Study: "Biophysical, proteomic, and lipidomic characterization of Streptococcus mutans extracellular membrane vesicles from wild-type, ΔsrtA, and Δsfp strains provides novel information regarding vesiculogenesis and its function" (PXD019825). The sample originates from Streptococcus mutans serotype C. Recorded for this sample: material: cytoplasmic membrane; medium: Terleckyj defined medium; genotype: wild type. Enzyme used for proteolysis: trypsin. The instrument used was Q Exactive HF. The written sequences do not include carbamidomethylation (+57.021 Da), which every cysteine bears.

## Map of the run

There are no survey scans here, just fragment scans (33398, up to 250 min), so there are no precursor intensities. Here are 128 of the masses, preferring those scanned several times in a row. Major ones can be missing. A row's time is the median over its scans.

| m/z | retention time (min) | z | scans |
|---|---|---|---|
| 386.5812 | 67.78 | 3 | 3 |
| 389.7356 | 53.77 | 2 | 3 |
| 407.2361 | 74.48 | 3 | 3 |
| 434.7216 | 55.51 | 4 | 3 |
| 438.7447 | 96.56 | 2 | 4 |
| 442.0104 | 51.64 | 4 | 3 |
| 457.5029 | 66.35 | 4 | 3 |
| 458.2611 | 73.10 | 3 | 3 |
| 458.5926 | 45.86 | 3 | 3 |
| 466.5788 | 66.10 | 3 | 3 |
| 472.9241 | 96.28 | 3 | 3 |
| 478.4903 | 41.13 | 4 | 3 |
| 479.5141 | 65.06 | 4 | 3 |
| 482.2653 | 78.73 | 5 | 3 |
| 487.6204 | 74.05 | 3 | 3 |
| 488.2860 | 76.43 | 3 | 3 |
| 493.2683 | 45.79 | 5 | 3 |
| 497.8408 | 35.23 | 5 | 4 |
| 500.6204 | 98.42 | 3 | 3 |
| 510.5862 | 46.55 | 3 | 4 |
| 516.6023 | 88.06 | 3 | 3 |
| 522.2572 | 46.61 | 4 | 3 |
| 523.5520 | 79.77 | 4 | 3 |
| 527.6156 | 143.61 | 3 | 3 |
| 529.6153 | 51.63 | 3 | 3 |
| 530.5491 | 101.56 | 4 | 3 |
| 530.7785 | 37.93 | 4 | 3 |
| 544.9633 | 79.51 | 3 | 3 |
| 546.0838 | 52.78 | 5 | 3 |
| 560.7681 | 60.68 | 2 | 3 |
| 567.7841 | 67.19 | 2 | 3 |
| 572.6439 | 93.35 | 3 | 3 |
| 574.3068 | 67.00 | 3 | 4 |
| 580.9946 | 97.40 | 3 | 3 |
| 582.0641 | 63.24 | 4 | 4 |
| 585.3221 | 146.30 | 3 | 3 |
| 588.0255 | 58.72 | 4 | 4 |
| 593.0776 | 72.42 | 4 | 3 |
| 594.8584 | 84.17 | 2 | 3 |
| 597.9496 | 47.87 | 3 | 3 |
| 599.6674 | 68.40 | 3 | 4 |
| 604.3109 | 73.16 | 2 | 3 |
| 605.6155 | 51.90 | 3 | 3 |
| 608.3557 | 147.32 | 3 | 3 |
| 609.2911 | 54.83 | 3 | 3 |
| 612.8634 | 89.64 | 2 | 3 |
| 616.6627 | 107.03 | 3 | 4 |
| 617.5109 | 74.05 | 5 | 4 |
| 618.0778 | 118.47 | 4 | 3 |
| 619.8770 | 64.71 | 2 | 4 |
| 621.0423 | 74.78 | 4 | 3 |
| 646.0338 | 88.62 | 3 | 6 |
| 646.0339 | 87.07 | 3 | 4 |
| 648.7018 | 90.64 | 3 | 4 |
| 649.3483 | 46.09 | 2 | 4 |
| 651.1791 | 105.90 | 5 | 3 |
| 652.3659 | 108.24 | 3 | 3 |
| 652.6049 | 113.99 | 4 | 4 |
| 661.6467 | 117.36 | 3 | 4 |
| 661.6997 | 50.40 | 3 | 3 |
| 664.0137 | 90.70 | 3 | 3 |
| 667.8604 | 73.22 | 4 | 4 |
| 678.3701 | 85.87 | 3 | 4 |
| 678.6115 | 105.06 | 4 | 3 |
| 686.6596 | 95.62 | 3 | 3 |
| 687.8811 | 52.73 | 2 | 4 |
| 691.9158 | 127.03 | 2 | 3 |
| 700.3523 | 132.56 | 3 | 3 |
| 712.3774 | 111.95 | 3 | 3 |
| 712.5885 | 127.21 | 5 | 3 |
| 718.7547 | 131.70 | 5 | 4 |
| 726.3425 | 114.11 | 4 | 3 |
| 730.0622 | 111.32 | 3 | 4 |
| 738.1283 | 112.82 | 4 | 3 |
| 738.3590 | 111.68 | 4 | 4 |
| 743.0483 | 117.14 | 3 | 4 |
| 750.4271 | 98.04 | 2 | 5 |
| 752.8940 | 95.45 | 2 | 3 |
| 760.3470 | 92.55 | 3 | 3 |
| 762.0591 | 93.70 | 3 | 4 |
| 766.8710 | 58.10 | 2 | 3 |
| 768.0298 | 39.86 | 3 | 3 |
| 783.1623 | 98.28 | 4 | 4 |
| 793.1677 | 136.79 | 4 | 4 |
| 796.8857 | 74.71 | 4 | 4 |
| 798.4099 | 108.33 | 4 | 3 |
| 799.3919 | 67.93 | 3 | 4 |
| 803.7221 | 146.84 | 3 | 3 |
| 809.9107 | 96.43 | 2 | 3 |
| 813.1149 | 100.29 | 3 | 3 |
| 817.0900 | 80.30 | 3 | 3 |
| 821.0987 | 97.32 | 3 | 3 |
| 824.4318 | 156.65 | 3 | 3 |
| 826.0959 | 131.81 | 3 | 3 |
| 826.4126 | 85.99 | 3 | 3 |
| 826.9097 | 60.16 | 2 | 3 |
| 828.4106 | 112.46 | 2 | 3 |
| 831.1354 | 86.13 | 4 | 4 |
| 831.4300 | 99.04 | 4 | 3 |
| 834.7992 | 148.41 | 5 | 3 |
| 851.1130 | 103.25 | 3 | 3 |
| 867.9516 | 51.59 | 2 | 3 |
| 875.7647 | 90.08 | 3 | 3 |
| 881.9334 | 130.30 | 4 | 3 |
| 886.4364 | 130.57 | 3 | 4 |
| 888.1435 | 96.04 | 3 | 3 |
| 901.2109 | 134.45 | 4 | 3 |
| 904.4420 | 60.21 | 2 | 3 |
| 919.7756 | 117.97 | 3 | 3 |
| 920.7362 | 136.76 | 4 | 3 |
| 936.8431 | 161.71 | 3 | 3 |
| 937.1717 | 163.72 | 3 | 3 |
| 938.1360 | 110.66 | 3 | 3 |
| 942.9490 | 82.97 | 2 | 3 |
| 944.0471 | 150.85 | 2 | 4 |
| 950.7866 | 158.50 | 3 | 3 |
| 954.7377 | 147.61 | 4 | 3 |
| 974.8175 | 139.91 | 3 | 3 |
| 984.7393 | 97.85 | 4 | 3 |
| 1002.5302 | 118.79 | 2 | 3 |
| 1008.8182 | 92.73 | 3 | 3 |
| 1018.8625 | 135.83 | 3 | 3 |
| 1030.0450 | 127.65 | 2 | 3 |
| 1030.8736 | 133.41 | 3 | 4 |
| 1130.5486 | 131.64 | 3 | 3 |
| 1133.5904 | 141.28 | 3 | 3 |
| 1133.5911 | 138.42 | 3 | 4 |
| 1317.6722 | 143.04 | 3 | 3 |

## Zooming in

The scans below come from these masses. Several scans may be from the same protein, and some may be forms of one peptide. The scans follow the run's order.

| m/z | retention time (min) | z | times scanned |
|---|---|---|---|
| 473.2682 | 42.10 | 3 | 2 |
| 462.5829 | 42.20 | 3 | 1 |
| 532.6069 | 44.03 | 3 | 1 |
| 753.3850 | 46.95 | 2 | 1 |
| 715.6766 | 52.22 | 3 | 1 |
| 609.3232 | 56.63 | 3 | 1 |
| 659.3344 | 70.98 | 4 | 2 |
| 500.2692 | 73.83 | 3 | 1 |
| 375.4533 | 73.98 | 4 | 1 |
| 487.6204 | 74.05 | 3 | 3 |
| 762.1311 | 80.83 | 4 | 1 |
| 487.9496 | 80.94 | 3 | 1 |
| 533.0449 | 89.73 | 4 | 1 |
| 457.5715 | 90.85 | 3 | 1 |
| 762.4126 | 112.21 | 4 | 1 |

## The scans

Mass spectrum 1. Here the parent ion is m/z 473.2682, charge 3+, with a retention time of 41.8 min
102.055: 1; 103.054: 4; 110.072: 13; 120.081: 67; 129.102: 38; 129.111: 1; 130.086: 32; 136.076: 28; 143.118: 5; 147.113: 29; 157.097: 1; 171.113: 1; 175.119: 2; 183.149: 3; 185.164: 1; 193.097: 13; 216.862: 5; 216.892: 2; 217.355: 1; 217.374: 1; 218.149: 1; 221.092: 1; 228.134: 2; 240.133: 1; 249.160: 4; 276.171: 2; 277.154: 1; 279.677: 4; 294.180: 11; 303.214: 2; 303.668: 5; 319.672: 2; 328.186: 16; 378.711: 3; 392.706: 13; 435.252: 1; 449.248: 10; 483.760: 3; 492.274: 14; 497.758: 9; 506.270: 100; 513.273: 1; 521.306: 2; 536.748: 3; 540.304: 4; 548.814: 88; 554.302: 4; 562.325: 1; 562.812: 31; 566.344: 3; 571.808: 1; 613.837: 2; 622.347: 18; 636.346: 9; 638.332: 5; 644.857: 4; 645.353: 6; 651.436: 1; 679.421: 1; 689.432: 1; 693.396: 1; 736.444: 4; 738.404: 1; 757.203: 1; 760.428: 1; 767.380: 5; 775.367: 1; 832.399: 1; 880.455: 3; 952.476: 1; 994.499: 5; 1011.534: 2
Candidates:
* RLNRDELNLFK, probability 99%
Protein: Aminoacyltransferase FemA (IGS65_004445, A0AAX1K4X7)
Identified fragments:
| m/z | ion |
|---|---|
| 506.270 | b(8)^2 |
| 120.081 | immonium F |
| 129.102 | y(1)-H2O |
| 130.086 | y(1)-NH3 |
| 562.812 | b(9)^2 |
| 147.113 | y(1) |
| 622.347 | y(10)-H2O^2 |
| 328.186 | b(5)^2 |
| 392.706 | b(6)^2 |
| 294.180 | y(2) |
| 449.248 | b(7)^2 |
| 636.346 | b(10)^2 |
| 497.758 | b(8)-NH3^2 |
| 767.380 | b(6)-NH3 |
| 994.499 | b(8)-NH3 |
| 638.332 | b(5)-NH3 |
| 554.302 | b(9)-NH3^2 |
| 1011.534 | b(8) |
| 521.306 | y(4) |
| 276.171 | y(2)-H2O |
| 319.672 | b(5)-NH3^2 |
| 228.134 | LN internal |
| 102.055 | immonium E |
| 277.154 | y(2)-NH3 |
| 129.111 | a(1) |

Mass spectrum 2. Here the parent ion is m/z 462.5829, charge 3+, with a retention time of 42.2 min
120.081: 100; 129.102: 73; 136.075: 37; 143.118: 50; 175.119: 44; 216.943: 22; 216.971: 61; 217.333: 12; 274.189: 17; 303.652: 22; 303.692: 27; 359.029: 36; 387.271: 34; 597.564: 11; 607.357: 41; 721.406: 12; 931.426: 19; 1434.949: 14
Candidates:
* FKQNFNGYIVR, probability 99%
Protein: Aminoacyltransferase FemA (IGS65_004445, A0AAX1K4X7)
Identified fragments:
| m/z | ion |
|---|---|
| 120.081 | immonium F |
| 175.119 | y(1) |
| 607.357 | y(5) |
| 136.075 | immonium Y |
| 387.271 | y(3) |
| 274.189 | y(2) |
| 721.406 | y(6) |

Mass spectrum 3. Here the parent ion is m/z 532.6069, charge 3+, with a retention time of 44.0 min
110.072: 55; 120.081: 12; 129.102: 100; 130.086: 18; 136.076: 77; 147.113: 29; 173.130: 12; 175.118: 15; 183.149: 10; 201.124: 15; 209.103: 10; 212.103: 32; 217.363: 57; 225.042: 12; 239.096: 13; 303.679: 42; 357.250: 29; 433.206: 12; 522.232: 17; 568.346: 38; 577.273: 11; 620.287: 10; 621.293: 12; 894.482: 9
Candidates:
* KMGTFHYYPNPLK, probability 90%
Protein: Aminoacyltransferase FemA (IGS65_004445, A0AAX1K4X7)
Identified fragments:
| m/z | ion |
|---|---|
| 129.102 | y(1)-H2O |
| 136.076 | immonium Y |
| 110.072 | immonium H |
| 568.346 | y(5) |
| 212.103 | PN internal |
| 147.113 | y(1) |
| 357.250 | y(3) |
| 130.086 | y(1)-NH3 |
| 120.081 | immonium F |
| 433.206 | b(7)^2 |
| 620.287 | b(10)^2 |
| 894.482 | y(7) |

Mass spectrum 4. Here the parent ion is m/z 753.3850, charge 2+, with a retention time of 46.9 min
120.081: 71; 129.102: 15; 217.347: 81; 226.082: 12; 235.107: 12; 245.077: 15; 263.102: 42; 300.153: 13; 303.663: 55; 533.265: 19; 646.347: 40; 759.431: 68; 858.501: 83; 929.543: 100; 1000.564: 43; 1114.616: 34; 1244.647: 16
Candidates:
* FDENAAVIIRDDK, probability 99%
Protein: Large ribosomal subunit protein uL14 (rplN, Q8DS23)
Identified fragments:
| m/z | ion |
|---|---|
| 929.543 | y(8) |
| 858.501 | y(7) |
| 120.081 | immonium F |
| 759.431 | y(6) |
| 1000.564 | y(9) |
| 263.102 | b(2) |
| 646.347 | y(5) |
| 1114.616 | y(10) |
| 533.265 | y(4) |
| 129.102 | y(1)-H2O |
| 245.077 | DE internal |
| 235.107 | a(2) |

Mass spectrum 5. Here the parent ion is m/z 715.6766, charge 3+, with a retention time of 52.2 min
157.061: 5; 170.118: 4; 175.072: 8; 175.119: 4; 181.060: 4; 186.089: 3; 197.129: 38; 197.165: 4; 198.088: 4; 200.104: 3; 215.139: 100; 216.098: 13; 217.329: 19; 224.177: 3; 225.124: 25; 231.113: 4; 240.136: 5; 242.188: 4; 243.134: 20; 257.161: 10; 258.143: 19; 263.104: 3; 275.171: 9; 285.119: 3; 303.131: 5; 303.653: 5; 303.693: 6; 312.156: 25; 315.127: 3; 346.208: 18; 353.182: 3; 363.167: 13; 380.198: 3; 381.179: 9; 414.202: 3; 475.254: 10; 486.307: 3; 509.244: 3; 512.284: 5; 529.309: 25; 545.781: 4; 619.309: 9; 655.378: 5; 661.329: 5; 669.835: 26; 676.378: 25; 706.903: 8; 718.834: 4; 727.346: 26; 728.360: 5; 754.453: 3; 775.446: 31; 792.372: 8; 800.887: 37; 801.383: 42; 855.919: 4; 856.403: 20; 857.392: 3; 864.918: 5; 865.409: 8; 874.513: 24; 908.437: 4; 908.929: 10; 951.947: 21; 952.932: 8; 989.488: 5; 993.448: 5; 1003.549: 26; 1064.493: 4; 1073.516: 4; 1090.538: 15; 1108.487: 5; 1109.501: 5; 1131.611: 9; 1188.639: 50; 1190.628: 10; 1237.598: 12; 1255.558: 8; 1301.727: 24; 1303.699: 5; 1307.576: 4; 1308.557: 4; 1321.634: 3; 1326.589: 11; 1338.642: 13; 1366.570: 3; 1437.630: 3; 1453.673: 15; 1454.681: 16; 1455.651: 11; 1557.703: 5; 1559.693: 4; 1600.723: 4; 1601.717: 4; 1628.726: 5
Candidates:
* ELSSQFDTFTTRQEEAQK, probability 99%
Protein: Aminoacyltransferase FemA (IGS65_004445, A0AAX1K4X7)
Identified fragments:
| m/z | ion |
|---|---|
| 215.139 | a(2) |
| 801.383 | y(13)^2 isotope |
| 800.887 | y(13)^2 |
| 669.835 | y(11)^2 |
| 727.346 | y(12)^2 |
| 225.124 | b(2)-H2O |
| 312.156 | b(3)-H2O |
| 951.947 | y(16)^2 |
| 856.403 | y(14)-NH3^2 |
| 243.134 | b(2) |
| 258.143 | y(2)-NH3 |
| 346.208 | y(3) |
| 1454.681 | y(12) isotope |
| 1090.538 | y(9) |
| 1453.673 | y(12) |
| 216.098 | SQ internal |
| 363.167 | SQF internal |
| 1338.642 | y(11) |
| 1237.598 | y(10) |
| 475.254 | y(4) |
| 257.161 | y(2)-H2O |
| 275.171 | y(2) |
| 619.309 | y(10)^2 |
| 175.072 | SS internal |
| 792.372 | y(13)-NH3^2 |
| 864.918 | y(14)^2 |
| 989.488 | y(8) |
| 157.061 | SS-H2O internal |
| 661.329 | y(11)-NH3^2 |
| 303.131 | SSQ internal |
| 908.437 | y(15)^2 |
| 718.834 | y(12)-NH3^2 |
| 1073.516 | y(9)-NH3 |
| 198.088 | SQ-H2O internal |
| 855.919 | y(14)-H2O^2 |
| 545.781 | y(9)^2 |
| 263.104 | FD internal |
| 1321.634 | y(11)-NH3 |
| 200.104 | AQ internal |
| 285.119 | SSQ-H2O internal |
Likely interfering peptide: KLGQEVVFPGVTR (2+), giving y(1) 175.119, b(2) 242.188, y(5) 529.309, b(6) 655.378, y(6) 676.378, y(7) 775.446, y(8) 874.513, y(9) 1003.549, y(10) 1131.611, y(11) 1188.639, y(12) 1301.727

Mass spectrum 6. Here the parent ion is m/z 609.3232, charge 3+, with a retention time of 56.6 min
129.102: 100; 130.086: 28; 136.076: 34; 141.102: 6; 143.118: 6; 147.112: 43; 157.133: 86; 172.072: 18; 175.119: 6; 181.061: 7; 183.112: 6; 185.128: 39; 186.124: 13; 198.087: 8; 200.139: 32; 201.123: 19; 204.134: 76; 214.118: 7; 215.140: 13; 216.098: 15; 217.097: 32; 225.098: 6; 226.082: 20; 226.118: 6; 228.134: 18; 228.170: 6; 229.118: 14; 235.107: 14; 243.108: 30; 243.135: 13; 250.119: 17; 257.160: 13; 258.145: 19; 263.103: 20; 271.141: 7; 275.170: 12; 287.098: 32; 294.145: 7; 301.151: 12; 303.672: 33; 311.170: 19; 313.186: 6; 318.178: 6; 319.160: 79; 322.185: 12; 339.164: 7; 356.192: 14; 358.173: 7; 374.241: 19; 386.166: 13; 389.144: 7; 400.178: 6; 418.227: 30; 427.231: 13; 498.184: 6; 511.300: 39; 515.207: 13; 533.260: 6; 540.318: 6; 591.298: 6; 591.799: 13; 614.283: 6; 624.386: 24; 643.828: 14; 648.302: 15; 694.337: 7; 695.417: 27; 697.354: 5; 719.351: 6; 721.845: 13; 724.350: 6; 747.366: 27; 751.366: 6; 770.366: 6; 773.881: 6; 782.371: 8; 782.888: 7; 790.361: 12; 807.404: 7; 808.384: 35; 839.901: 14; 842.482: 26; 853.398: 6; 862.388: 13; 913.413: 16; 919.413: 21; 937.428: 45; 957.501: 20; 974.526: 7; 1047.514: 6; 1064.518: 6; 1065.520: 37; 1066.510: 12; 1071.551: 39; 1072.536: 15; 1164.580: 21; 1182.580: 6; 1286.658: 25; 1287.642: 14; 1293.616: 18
Candidates:
* ALQNISQNDFALHVQK, probability 99%
Protein: Aminoacyltransferase FemA (IGS65_004445, A0AAX1K4X7)
Identified fragments:
| m/z | ion |
|---|---|
| 129.102 | y(1)-H2O |
| 157.133 | a(2) |
| 147.112 | y(1) |
| 185.128 | b(2) |
| 1071.551 | y(9) |
| 511.300 | y(4) |
| 130.086 | y(1)-NH3 |
| 695.417 | y(6) |
| 842.482 | y(7) |
| 1286.658 | y(11) |
| 624.386 | y(5) |
| 957.501 | y(8) |
| 258.145 | y(2)-NH3 |
| 374.241 | y(3) |
| 643.828 | y(11)^2 |
| 356.192 | LQN internal |
| 591.799 | y(10)-NH3^2 |
| 427.231 | b(4) |
| 257.160 | y(2)-H2O |
| 322.185 | ALH internal |
| 275.170 | y(2) |
| 313.186 | b(3) |
| 1182.580 | y(10)-NH3 |
| 540.318 | b(5) |
| 591.298 | y(10)-H2O^2 |

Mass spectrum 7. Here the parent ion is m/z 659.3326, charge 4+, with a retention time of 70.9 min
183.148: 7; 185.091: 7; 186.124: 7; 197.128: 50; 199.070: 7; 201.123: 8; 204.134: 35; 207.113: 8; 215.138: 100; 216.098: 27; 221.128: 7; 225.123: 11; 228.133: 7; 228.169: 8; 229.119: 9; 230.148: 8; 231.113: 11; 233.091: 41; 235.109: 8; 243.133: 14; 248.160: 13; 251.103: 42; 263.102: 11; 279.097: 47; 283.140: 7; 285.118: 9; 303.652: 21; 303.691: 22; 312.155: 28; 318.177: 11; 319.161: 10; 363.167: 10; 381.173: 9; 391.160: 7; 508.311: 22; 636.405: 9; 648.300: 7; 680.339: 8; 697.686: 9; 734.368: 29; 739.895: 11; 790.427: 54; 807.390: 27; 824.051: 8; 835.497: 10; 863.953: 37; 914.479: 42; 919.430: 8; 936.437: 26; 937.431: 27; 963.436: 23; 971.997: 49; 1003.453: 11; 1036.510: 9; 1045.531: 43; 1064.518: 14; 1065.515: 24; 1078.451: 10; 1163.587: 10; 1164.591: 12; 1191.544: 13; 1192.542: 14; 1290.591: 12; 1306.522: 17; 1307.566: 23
Relative to scan 5, the neutral mass is about 489.29 Da heavier. The peaks in common include that scan's b(2). Moved by the same mass, divided by the ion's charge: scan 5's y(3) to 835.497 (y(7) here), y(9)^2 to 790.427 (y(13)^2 here), y(10)^2 to 863.953 (y(14)^2 here), y(11)^2 to 914.479 (y(15)^2 here), y(12)^2 to 971.997 (y(16)^2 here).
Candidates:
* ELSSQFDTFTTRQEEAQKFITK, probability 99%
Protein: Aminoacyltransferase FemA (IGS65_004445, A0AAX1K4X7)
Identified fragments:
| m/z | ion |
|---|---|
| 215.138 | a(2) |
| 790.427 | y(13)^2 |
| 971.997 | y(16)^2 |
| 1045.531 | y(17)^2 |
| 914.479 | y(15)^2 |
| 863.953 | y(14)^2 |
| 312.155 | b(3)-H2O |
| 508.311 | y(4) |
| 243.133 | b(2) |
| 248.160 | y(2) |
| 225.123 | b(2)-H2O |
| 739.895 | y(12)^2 |
| 363.167 | SQF internal |
| 835.497 | y(7) |
| 636.405 | y(5) |
| 1036.510 | y(17)-H2O^2 |
| 230.148 | y(2)-H2O |
| 391.160 | QFD internal |

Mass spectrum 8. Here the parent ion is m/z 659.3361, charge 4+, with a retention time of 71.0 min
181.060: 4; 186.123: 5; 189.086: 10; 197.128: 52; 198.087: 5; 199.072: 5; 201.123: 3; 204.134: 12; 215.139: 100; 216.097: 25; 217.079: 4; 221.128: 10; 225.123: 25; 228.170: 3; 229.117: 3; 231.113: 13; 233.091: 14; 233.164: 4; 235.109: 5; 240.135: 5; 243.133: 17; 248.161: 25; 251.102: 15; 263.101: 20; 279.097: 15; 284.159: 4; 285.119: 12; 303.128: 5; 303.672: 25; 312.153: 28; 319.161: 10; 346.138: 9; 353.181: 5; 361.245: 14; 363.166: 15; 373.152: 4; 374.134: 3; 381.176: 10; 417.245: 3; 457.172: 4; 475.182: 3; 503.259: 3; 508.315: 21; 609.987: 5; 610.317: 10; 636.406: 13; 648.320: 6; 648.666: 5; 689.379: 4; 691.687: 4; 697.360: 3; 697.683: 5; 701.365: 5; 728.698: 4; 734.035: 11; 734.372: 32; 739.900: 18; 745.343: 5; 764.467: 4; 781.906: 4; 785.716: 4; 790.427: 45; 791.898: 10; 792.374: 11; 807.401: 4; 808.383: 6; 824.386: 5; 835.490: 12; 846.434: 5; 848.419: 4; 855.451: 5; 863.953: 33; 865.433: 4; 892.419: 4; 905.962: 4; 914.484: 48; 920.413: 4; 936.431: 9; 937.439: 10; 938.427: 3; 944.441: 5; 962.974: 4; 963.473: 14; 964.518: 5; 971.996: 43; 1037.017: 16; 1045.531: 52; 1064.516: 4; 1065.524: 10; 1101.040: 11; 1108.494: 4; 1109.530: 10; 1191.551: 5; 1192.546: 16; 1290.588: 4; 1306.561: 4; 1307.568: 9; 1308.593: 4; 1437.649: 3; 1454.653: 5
Same precursor as scan 7 and at about the same time. The peaks in common include scan 7's y(4), y(5), y(12)^2, y(13)^2, y(14)^2, y(15)^2, y(16)^2 and y(17)^2.
Candidates:
* ELSSQFDTFTTRQEEAQKFITK, probability 90%
Protein: Aminoacyltransferase FemA (IGS65_004445, A0AAX1K4X7)
Identified fragments:
| m/z | ion |
|---|---|
| 215.139 | a(2) |
| 1045.531 | y(17)^2 |
| 914.484 | y(15)^2 |
| 790.427 | y(13)^2 |
| 971.996 | y(16)^2 |
| 863.953 | y(14)^2 |
| 312.153 | b(3)-H2O |
| 216.097 | SQ internal |
| 225.123 | b(2)-H2O |
| 248.161 | y(2) |
| 508.315 | y(4) |
| 263.101 | FD internal |
| 739.900 | y(12)^2 |
| 243.133 | b(2) |
| 1037.017 | y(17)-NH3^2 |
| 363.166 | SQF internal |
| 963.473 | y(16)-NH3^2 |
| 361.245 | y(3) |
| 636.406 | y(5) |
| 285.119 | SSQ-H2O internal |
| 1101.040 | y(18)-NH3^2 |
| 610.317 | y(15)^3 isotope |
| 855.451 | y(14)-NH3^2 |
| 609.987 | y(15)^3 |
| 235.109 | FD-CO internal |
| 198.087 | SQ-H2O internal |
| 303.128 | SSQ internal |
| 781.906 | y(13)-NH3^2 |
| 764.467 | y(6) |
| 905.962 | y(15)-NH3^2 |
| 689.379 | y(11)^2 |
| 697.360 | y(17)^3 |
| 201.123 | LS internal |

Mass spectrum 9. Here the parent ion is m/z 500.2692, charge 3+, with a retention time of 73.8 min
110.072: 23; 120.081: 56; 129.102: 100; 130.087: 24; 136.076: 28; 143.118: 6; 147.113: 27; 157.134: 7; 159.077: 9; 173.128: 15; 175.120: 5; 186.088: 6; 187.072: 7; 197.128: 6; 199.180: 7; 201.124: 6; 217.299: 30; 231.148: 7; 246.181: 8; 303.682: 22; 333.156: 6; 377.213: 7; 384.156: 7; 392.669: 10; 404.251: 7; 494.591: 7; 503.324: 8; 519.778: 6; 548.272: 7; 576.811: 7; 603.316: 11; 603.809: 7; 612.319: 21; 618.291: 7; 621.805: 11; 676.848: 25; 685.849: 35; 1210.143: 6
Candidates:
* KFANIGDVIVASVK plus a calcium ion in place of two protons (+37.947 Da), site not determined, probability 90%
Protein: Large ribosomal subunit protein uL14 (rplN, Q8DS23)
Identified fragments:
| m/z | ion |
|---|---|
| 129.102 | y(1)-H2O |
| 120.081 | immonium F |
| 685.849 | y(13)^2 |
| 147.113 | y(1) |
| 676.848 | b(13)^2 |
| 130.087 | y(1)-NH3 |
| 612.319 | y(12)^2 |
| 603.316 | y(12)-H2O^2 |
| 392.669 | b(7)^2 |
| 159.077 | AS internal |
| 503.324 | y(5) |
| 246.181 | y(2) |
| 494.591 | p-NH3^3 |
| 384.156 | b(7)-NH3^2 |
| 603.809 | y(12)-NH3^2 |
| 404.251 | y(4) |
| 548.272 | b(10)^2 |
| 519.778 | y(10)^2 |
| 186.088 | AN internal |
| 333.156 | FAN internal |

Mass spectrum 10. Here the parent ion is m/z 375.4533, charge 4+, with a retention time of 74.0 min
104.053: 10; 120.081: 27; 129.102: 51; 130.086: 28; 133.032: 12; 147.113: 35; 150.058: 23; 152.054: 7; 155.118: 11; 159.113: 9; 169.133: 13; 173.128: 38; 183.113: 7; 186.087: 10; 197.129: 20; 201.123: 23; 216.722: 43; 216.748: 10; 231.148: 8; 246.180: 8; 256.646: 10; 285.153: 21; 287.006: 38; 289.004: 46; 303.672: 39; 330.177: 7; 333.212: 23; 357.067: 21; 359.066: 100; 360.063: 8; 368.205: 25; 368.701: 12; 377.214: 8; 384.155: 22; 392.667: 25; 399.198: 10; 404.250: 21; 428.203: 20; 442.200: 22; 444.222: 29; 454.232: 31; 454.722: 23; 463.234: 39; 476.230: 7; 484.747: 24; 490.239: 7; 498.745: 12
The same neutral mass as scan 9, in a different charge state and at about the same time. The peaks in common include scan 9's b(7)^2, y(1), y(2) and y(4).
Candidates:
* KFANIGDVIVASVK + a calcium ion in place of two protons (+37.947 Da) (site open), probability 90%
Protein: Large ribosomal subunit protein uL14 (rplN, Q8DS23)
Identified fragments:
| m/z | ion |
|---|---|
| 129.102 | y(1)-H2O |
| 463.234 | y(9)^2 |
| 147.113 | y(1) |
| 454.232 | y(9)-H2O^2 |
| 444.222 | b(4)-NH3 |
| 130.086 | y(1)-NH3 |
| 120.081 | immonium F |
| 392.667 | b(7)^2 |
| 454.722 | y(9)-NH3^2 |
| 333.212 | y(3) |
| 384.155 | b(7)-NH3^2 |
| 442.200 | b(8)^2 |
| 404.250 | y(4) |
| 285.153 | NIG internal |
| 498.745 | b(9)^2 |
| 246.180 | y(2) |
| 330.177 | b(3)-NH3 |

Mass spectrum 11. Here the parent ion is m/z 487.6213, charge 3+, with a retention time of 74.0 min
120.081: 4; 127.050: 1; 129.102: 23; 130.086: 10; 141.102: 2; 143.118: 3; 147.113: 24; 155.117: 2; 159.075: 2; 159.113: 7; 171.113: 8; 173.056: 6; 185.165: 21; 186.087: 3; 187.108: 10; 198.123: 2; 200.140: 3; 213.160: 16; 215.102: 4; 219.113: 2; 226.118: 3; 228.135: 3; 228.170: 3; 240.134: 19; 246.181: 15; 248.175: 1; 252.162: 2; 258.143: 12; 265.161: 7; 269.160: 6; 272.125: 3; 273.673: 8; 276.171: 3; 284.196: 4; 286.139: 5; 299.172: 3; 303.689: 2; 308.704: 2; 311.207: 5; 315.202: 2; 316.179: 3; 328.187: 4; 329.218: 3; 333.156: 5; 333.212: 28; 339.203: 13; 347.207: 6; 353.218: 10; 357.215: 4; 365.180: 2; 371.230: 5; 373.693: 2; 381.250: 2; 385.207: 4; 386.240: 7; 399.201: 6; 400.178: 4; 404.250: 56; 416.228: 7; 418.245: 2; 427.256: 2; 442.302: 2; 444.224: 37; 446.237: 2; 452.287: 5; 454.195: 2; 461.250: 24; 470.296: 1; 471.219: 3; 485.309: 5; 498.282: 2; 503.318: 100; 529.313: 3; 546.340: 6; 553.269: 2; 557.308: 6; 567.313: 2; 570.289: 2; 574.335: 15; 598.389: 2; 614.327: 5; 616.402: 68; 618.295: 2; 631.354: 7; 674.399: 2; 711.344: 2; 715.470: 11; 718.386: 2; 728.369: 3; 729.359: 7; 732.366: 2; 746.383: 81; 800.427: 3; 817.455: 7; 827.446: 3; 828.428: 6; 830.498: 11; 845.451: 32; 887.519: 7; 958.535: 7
Against scan 10, the neutral mass is about 37.94 Da lighter. Recurring here: scan 10's y(1), y(2), y(3) and y(4). Moved by the same mass, divided by the ion's charge: scan 10's b(7)^2 to 373.693.
Candidates:
* KFANIGDVIVASVK, probability 99%
Protein: Large ribosomal subunit protein uL14 (rplN, Q8DS23)
Identified fragments:
| m/z | ion |
|---|---|
| 503.318 | y(5) |
| 746.383 | b(7) |
| 616.402 | y(6) |
| 404.250 | y(4) |
| 444.224 | b(4)-NH3 |
| 845.451 | b(8) |
| 333.212 | y(3) |
| 461.250 | b(4) |
| 147.113 | y(1) |
| 129.102 | y(1)-H2O |
| 185.165 | VI-CO internal |
| 240.134 | VAS-H2O internal |
| 213.160 | VI internal |
| 574.335 | b(5) |
| 246.181 | y(2) |
| 258.143 | VAS internal |
| 830.498 | y(8) |
| 715.470 | y(7) |
| 187.108 | SV internal |
| 130.086 | y(1)-NH3 |
| 171.113 | IG internal |
| 386.240 | y(4)-H2O |
| 729.359 | b(7)-NH3 |
| 631.354 | b(6) |
| 887.519 | y(9) |
| 159.113 | SV-CO internal |
| 958.535 | b(9) |
| 817.455 | a(8) |
| 173.056 | GD internal |
| 557.308 | b(5)-NH3 |
| 828.428 | b(8)-NH3 |
| 347.207 | b(3) |
| 546.340 | a(5) |
| 485.309 | y(5)-H2O |
| 614.327 | b(6)-NH3 |
| 371.230 | IVAS internal |
| 286.139 | IGD internal |
| 333.156 | FAN internal |
| 357.215 | VASV internal |
| 284.196 | IVA internal |
| 120.081 | immonium F |
| 328.187 | DVI internal |
| 215.102 | DV internal |
| 385.207 | IGDV internal |
| 728.369 | b(7)-H2O |
| 200.140 | NI-CO internal |
| 186.087 | AN internal |
| 143.118 | IG-CO internal |
| 299.172 | ANI internal |
| 827.446 | b(8)-H2O |
| 272.125 | GDV internal |
| 228.135 | NI internal |
| 228.170 | y(2)-H2O |
| 316.179 | b(6)^2 |
| 276.171 | b(2) |
| 373.693 | b(7)^2 |
| 252.162 | y(5)^2 |
| 427.256 | DVIV internal |
| 159.075 | AS internal |
| 446.237 | FANI internal |
| 308.704 | y(6)^2 |
| 315.202 | y(3)-H2O |
| 598.389 | y(6)-H2O |
| 219.113 | FA internal |
| 718.386 | a(7) |
| 365.180 | b(7)-NH3^2 |
| 248.175 | a(2) |

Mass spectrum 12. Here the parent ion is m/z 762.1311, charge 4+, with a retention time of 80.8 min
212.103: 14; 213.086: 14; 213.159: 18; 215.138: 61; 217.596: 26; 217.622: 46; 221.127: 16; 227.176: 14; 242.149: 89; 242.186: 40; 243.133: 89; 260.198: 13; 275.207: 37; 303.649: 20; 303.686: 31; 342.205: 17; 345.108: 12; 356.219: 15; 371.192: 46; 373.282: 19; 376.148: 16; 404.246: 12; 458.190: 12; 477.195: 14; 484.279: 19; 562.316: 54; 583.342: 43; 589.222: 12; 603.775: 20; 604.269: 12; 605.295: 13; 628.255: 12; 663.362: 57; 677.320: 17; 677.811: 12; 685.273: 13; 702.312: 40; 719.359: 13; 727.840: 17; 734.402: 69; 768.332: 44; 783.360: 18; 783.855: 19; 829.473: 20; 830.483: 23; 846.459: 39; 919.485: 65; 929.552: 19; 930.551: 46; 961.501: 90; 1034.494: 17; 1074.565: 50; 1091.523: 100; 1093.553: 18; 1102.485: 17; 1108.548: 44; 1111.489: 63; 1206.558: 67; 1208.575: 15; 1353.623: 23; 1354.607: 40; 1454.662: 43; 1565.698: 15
Candidates:
* GALELVIKPYDTYQTFDGDGQATSAEKK, probability 99%
Protein: Aminoacyltransferase FemA (IGS65_004445, A0AAX1K4X7)
Identified fragments:
| m/z | ion |
|---|---|
| 1091.523 | y(11) |
| 243.133 | LE internal |
| 242.149 | b(3) |
| 734.402 | y(7) |
| 1206.558 | y(12) |
| 919.485 | y(9) |
| 1111.489 | y(20)^2 |
| 215.138 | LE-CO internal |
| 663.362 | y(6) |
| 562.316 | y(5) |
| 371.192 | b(4) |
| 583.342 | b(6) |
| 1454.662 | y(14) |
| 242.186 | IK internal |
| 275.207 | y(2) |
| 1353.623 | y(13) |
| 603.775 | y(12)^2 |
| 484.279 | b(5) |
| 783.855 | y(15)-NH3^2 isotope |
| 213.159 | LV internal |
| 783.360 | y(15)-NH3^2 |
| 1102.485 | y(20)-H2O^2 |
| 1034.494 | y(10) |
| 727.840 | y(14)^2 |
| 677.320 | y(13)^2 |
| 376.148 | PYD internal |
| 356.219 | LEL internal |
| 1565.698 | y(15)-NH3 |
| 477.195 | PYDT internal |
| 404.246 | y(3) |

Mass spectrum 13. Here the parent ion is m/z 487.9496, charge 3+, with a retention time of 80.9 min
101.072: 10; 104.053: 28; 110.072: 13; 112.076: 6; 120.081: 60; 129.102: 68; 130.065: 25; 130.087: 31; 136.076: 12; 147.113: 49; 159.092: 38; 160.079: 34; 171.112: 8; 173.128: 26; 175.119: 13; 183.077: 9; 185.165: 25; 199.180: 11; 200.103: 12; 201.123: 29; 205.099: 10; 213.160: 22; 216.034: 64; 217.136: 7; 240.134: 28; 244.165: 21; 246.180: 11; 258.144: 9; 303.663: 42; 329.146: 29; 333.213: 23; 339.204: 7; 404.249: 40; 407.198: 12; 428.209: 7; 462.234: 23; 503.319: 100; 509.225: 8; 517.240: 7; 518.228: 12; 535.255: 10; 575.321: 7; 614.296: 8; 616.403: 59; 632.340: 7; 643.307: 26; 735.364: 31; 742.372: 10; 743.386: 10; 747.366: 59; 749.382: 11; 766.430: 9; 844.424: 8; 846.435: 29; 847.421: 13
Compared with scan 11, the neutral mass is about 0.98 Da heavier. The peaks in common include scan 11's y(1), y(2), y(3), y(4), y(5) and y(6). Moved by the same mass: that scan's b(4) to 462.234, b(5) to 575.321, b(6) to 632.340, b(7) to 747.366, b(8) to 846.435.
Candidates:
* KFAN[Deamidated]IGDVIVASVK, probability 95%
Protein: Large ribosomal subunit protein uL14 (rplN, Q8DS23)
Identified fragments:
| m/z | ion |
|---|---|
| 503.319 | y(5) |
| 129.102 | y(1)-H2O |
| 120.081 | immonium F |
| 747.366 | b(7) |
| 616.403 | y(6) |
| 147.113 | y(1) |
| 404.249 | y(4) |
| 130.087 | y(1)-NH3 |
| 846.435 | b(8) |
| 240.134 | VAS-H2O internal |
| 333.213 | y(3) |
| 462.234 | b(4) |
| 246.180 | y(2) |
| 258.144 | VAS internal |
| 632.340 | b(6) |
| 575.321 | b(5) |

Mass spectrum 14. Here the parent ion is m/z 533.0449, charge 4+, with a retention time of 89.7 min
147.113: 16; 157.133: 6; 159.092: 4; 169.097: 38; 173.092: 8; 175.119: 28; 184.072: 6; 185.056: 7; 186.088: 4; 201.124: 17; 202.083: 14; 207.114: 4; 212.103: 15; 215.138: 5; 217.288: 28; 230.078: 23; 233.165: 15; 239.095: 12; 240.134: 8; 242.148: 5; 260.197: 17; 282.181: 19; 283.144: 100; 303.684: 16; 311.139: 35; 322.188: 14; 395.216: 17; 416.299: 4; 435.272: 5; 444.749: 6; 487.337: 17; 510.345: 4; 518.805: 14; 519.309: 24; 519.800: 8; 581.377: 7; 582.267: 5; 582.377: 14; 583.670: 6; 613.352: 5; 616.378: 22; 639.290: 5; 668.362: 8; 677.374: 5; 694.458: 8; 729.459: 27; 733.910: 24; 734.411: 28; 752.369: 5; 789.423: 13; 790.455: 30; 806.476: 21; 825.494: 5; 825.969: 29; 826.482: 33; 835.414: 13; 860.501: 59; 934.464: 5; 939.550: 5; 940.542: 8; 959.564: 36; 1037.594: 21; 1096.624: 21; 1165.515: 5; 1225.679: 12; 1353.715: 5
Candidates:
* FYAPALLQEHVMLEALKR, probability 99%
Protein: Aminoacyltransferase FemA (IGS65_004445, A0AAX1K4X7)
Identified fragments:
| m/z | ion |
|---|---|
| 283.144 | a(2) |
| 860.501 | y(7) |
| 169.097 | AP internal |
| 959.564 | y(8) |
| 311.139 | b(2) |
| 790.455 | y(13)^2 |
| 825.969 | y(14)^2 |
| 175.119 | y(1) |
| 734.411 | y(12)^2 isotope |
| 729.459 | y(6) |
| 733.910 | y(12)^2 |
| 616.378 | y(5) |
| 1096.624 | y(9) |
| 282.181 | PAL internal |
| 487.337 | y(4) |
| 1225.679 | y(10) |
| 240.134 | APA internal |
| 668.362 | y(11)-H2O^2 |
| 677.374 | y(11)^2 |
| 1353.715 | y(11) |
| 613.352 | y(10)^2 |
| 242.148 | LQ internal |
| 416.299 | y(3) |

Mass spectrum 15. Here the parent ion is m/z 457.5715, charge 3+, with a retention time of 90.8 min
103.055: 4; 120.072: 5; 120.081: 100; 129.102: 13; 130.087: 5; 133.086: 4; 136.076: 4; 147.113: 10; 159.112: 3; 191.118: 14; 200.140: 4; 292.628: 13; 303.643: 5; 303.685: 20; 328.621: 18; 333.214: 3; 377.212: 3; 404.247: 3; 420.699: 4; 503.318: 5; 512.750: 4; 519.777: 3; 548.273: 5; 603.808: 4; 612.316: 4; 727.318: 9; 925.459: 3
Against scan 10, the neutral mass is about 128.09 Da lighter. Shared peaks include scan 10's y(1), y(3) and y(4).
Candidates:
* FANIGDVIVASVK with a calcium ion in place of two protons (+37.947 Da); the site is not settled, probability 90%
Protein: Large ribosomal subunit protein uL14 (rplN, Q8DS23)
Identified fragments:
| m/z | ion |
|---|---|
| 120.081 | immonium F |
| 191.118 | a(2) |
| 129.102 | y(1)-H2O |
| 147.113 | y(1) |
| 503.318 | y(5) |
| 130.087 | y(1)-NH3 |
| 612.316 | y(12)^2 |
| 603.808 | y(12)-NH3^2 |
| 925.459 | y(9) |
| 519.777 | y(10)^2 |
| 404.247 | y(4) |
| 333.214 | y(3) |

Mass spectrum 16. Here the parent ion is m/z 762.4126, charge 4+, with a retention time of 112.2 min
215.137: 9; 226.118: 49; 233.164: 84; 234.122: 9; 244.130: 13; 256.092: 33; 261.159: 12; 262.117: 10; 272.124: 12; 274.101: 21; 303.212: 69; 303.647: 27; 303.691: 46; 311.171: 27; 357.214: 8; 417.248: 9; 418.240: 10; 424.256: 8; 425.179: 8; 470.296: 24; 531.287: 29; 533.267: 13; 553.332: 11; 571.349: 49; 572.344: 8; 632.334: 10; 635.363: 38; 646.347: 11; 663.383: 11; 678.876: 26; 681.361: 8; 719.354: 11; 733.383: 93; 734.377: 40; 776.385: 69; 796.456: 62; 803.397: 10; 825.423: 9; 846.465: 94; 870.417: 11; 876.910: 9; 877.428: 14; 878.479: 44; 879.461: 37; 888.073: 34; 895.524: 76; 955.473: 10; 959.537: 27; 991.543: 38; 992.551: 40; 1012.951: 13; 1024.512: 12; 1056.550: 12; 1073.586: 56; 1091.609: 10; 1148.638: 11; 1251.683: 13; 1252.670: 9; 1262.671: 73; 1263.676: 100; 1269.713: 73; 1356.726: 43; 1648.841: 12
Candidates:
* KDIITPQVLENFYESPVNIISIDDKR, probability 90%
Protein: Putative ABC transporter ATP-binding protein (abcX, P72477)
Identified fragments:
| m/z | ion |
|---|---|
| 846.465 | y(7) |
| 733.383 | y(6) |
| 895.524 | b(8) |
| 1269.713 | y(11) |
| 303.212 | y(2) |
| 796.456 | b(7) |
| 1073.586 | y(9) |
| 226.118 | b(2)-H2O |
| 571.349 | b(5) |
| 1356.726 | y(12) |
| 635.363 | y(11)^2 |
| 311.171 | PVN internal |
| 959.537 | y(8) |
| 678.876 | y(12)^2 |
| 470.296 | b(4) |
| 533.267 | y(4) |
| 1251.683 | b(11) |
| 244.130 | b(2) |
| 1056.550 | y(9)-NH3 |
| 1648.841 | y(14) |
| 553.332 | b(5)-H2O |
| 646.347 | y(5) |
| 955.473 | y(16)^2 |
| 262.117 | NF internal |
| 418.240 | y(3) |
| 215.137 | IT internal |
| 1252.670 | y(11)-NH3 |
| 234.122 | NF-CO internal |
| 425.179 | NFY internal |
| 357.214 | b(3) |
| 424.256 | PVNI internal |

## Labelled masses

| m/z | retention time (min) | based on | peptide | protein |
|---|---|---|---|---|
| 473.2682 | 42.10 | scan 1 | RLNRDELNLFK | Aminoacyltransferase FemA (A0AAX1K4X7) |
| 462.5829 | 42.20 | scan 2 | FKQNFNGYIVR | Aminoacyltransferase FemA (A0AAX1K4X7) |
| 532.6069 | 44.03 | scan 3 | KMGTFHYYPNPLK | Aminoacyltransferase FemA (A0AAX1K4X7) |
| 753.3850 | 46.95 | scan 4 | FDENAAVIIRDDK | rplN |
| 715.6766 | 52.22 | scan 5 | ELSSQFDTFTTRQEEAQK | Aminoacyltransferase FemA (A0AAX1K4X7) |
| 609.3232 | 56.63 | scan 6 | ALQNISQNDFALHVQK | Aminoacyltransferase FemA (A0AAX1K4X7) |
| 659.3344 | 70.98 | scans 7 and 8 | ELSSQFDTFTTRQEEAQKFITK | Aminoacyltransferase FemA (A0AAX1K4X7) |
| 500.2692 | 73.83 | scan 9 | KFANIGDVIVASVK and a calcium ion in place of two protons (+37.947 Da), position not fixed by the fragments | rplN |
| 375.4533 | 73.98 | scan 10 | KFANIGDVIVASVK plus a calcium ion in place of two protons (+37.947 Da), site not determined | rplN |
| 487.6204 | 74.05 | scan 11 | KFANIGDVIVASVK | rplN |
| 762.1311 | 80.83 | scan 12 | GALELVIKPYDTYQTFDGDGQATSAEKK | Aminoacyltransferase FemA (A0AAX1K4X7) |
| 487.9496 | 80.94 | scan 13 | KFAN[Deamidated]IGDVIVASVK | rplN |
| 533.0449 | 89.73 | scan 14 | FYAPALLQEHVMLEALKR | Aminoacyltransferase FemA (A0AAX1K4X7) |
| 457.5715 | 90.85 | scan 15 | FANIGDVIVASVK with a calcium ion in place of two protons (+37.947 Da) (unlocalised) | rplN |
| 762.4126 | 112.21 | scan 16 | KDIITPQVLENFYESPVNIISIDDKR | abcX |

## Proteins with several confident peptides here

- Scans 1, 2, 3, 5, 6, 7, 8, 12 and 14: 8 peptides of Aminoacyltransferase FemA (IGS65_004445, A0AAX1K4X7). These scans cover residues 2-17, 97-124, 189-199, 279-300, 334-351 and 374-397 of its 410 residues.
- Scans 4, 9, 10, 11, 13 and 15: 3 peptides of Large ribosomal subunit protein uL14 (rplN, Q8DS23). These scans cover residues 31-44 and 79-91 of its 122 residues.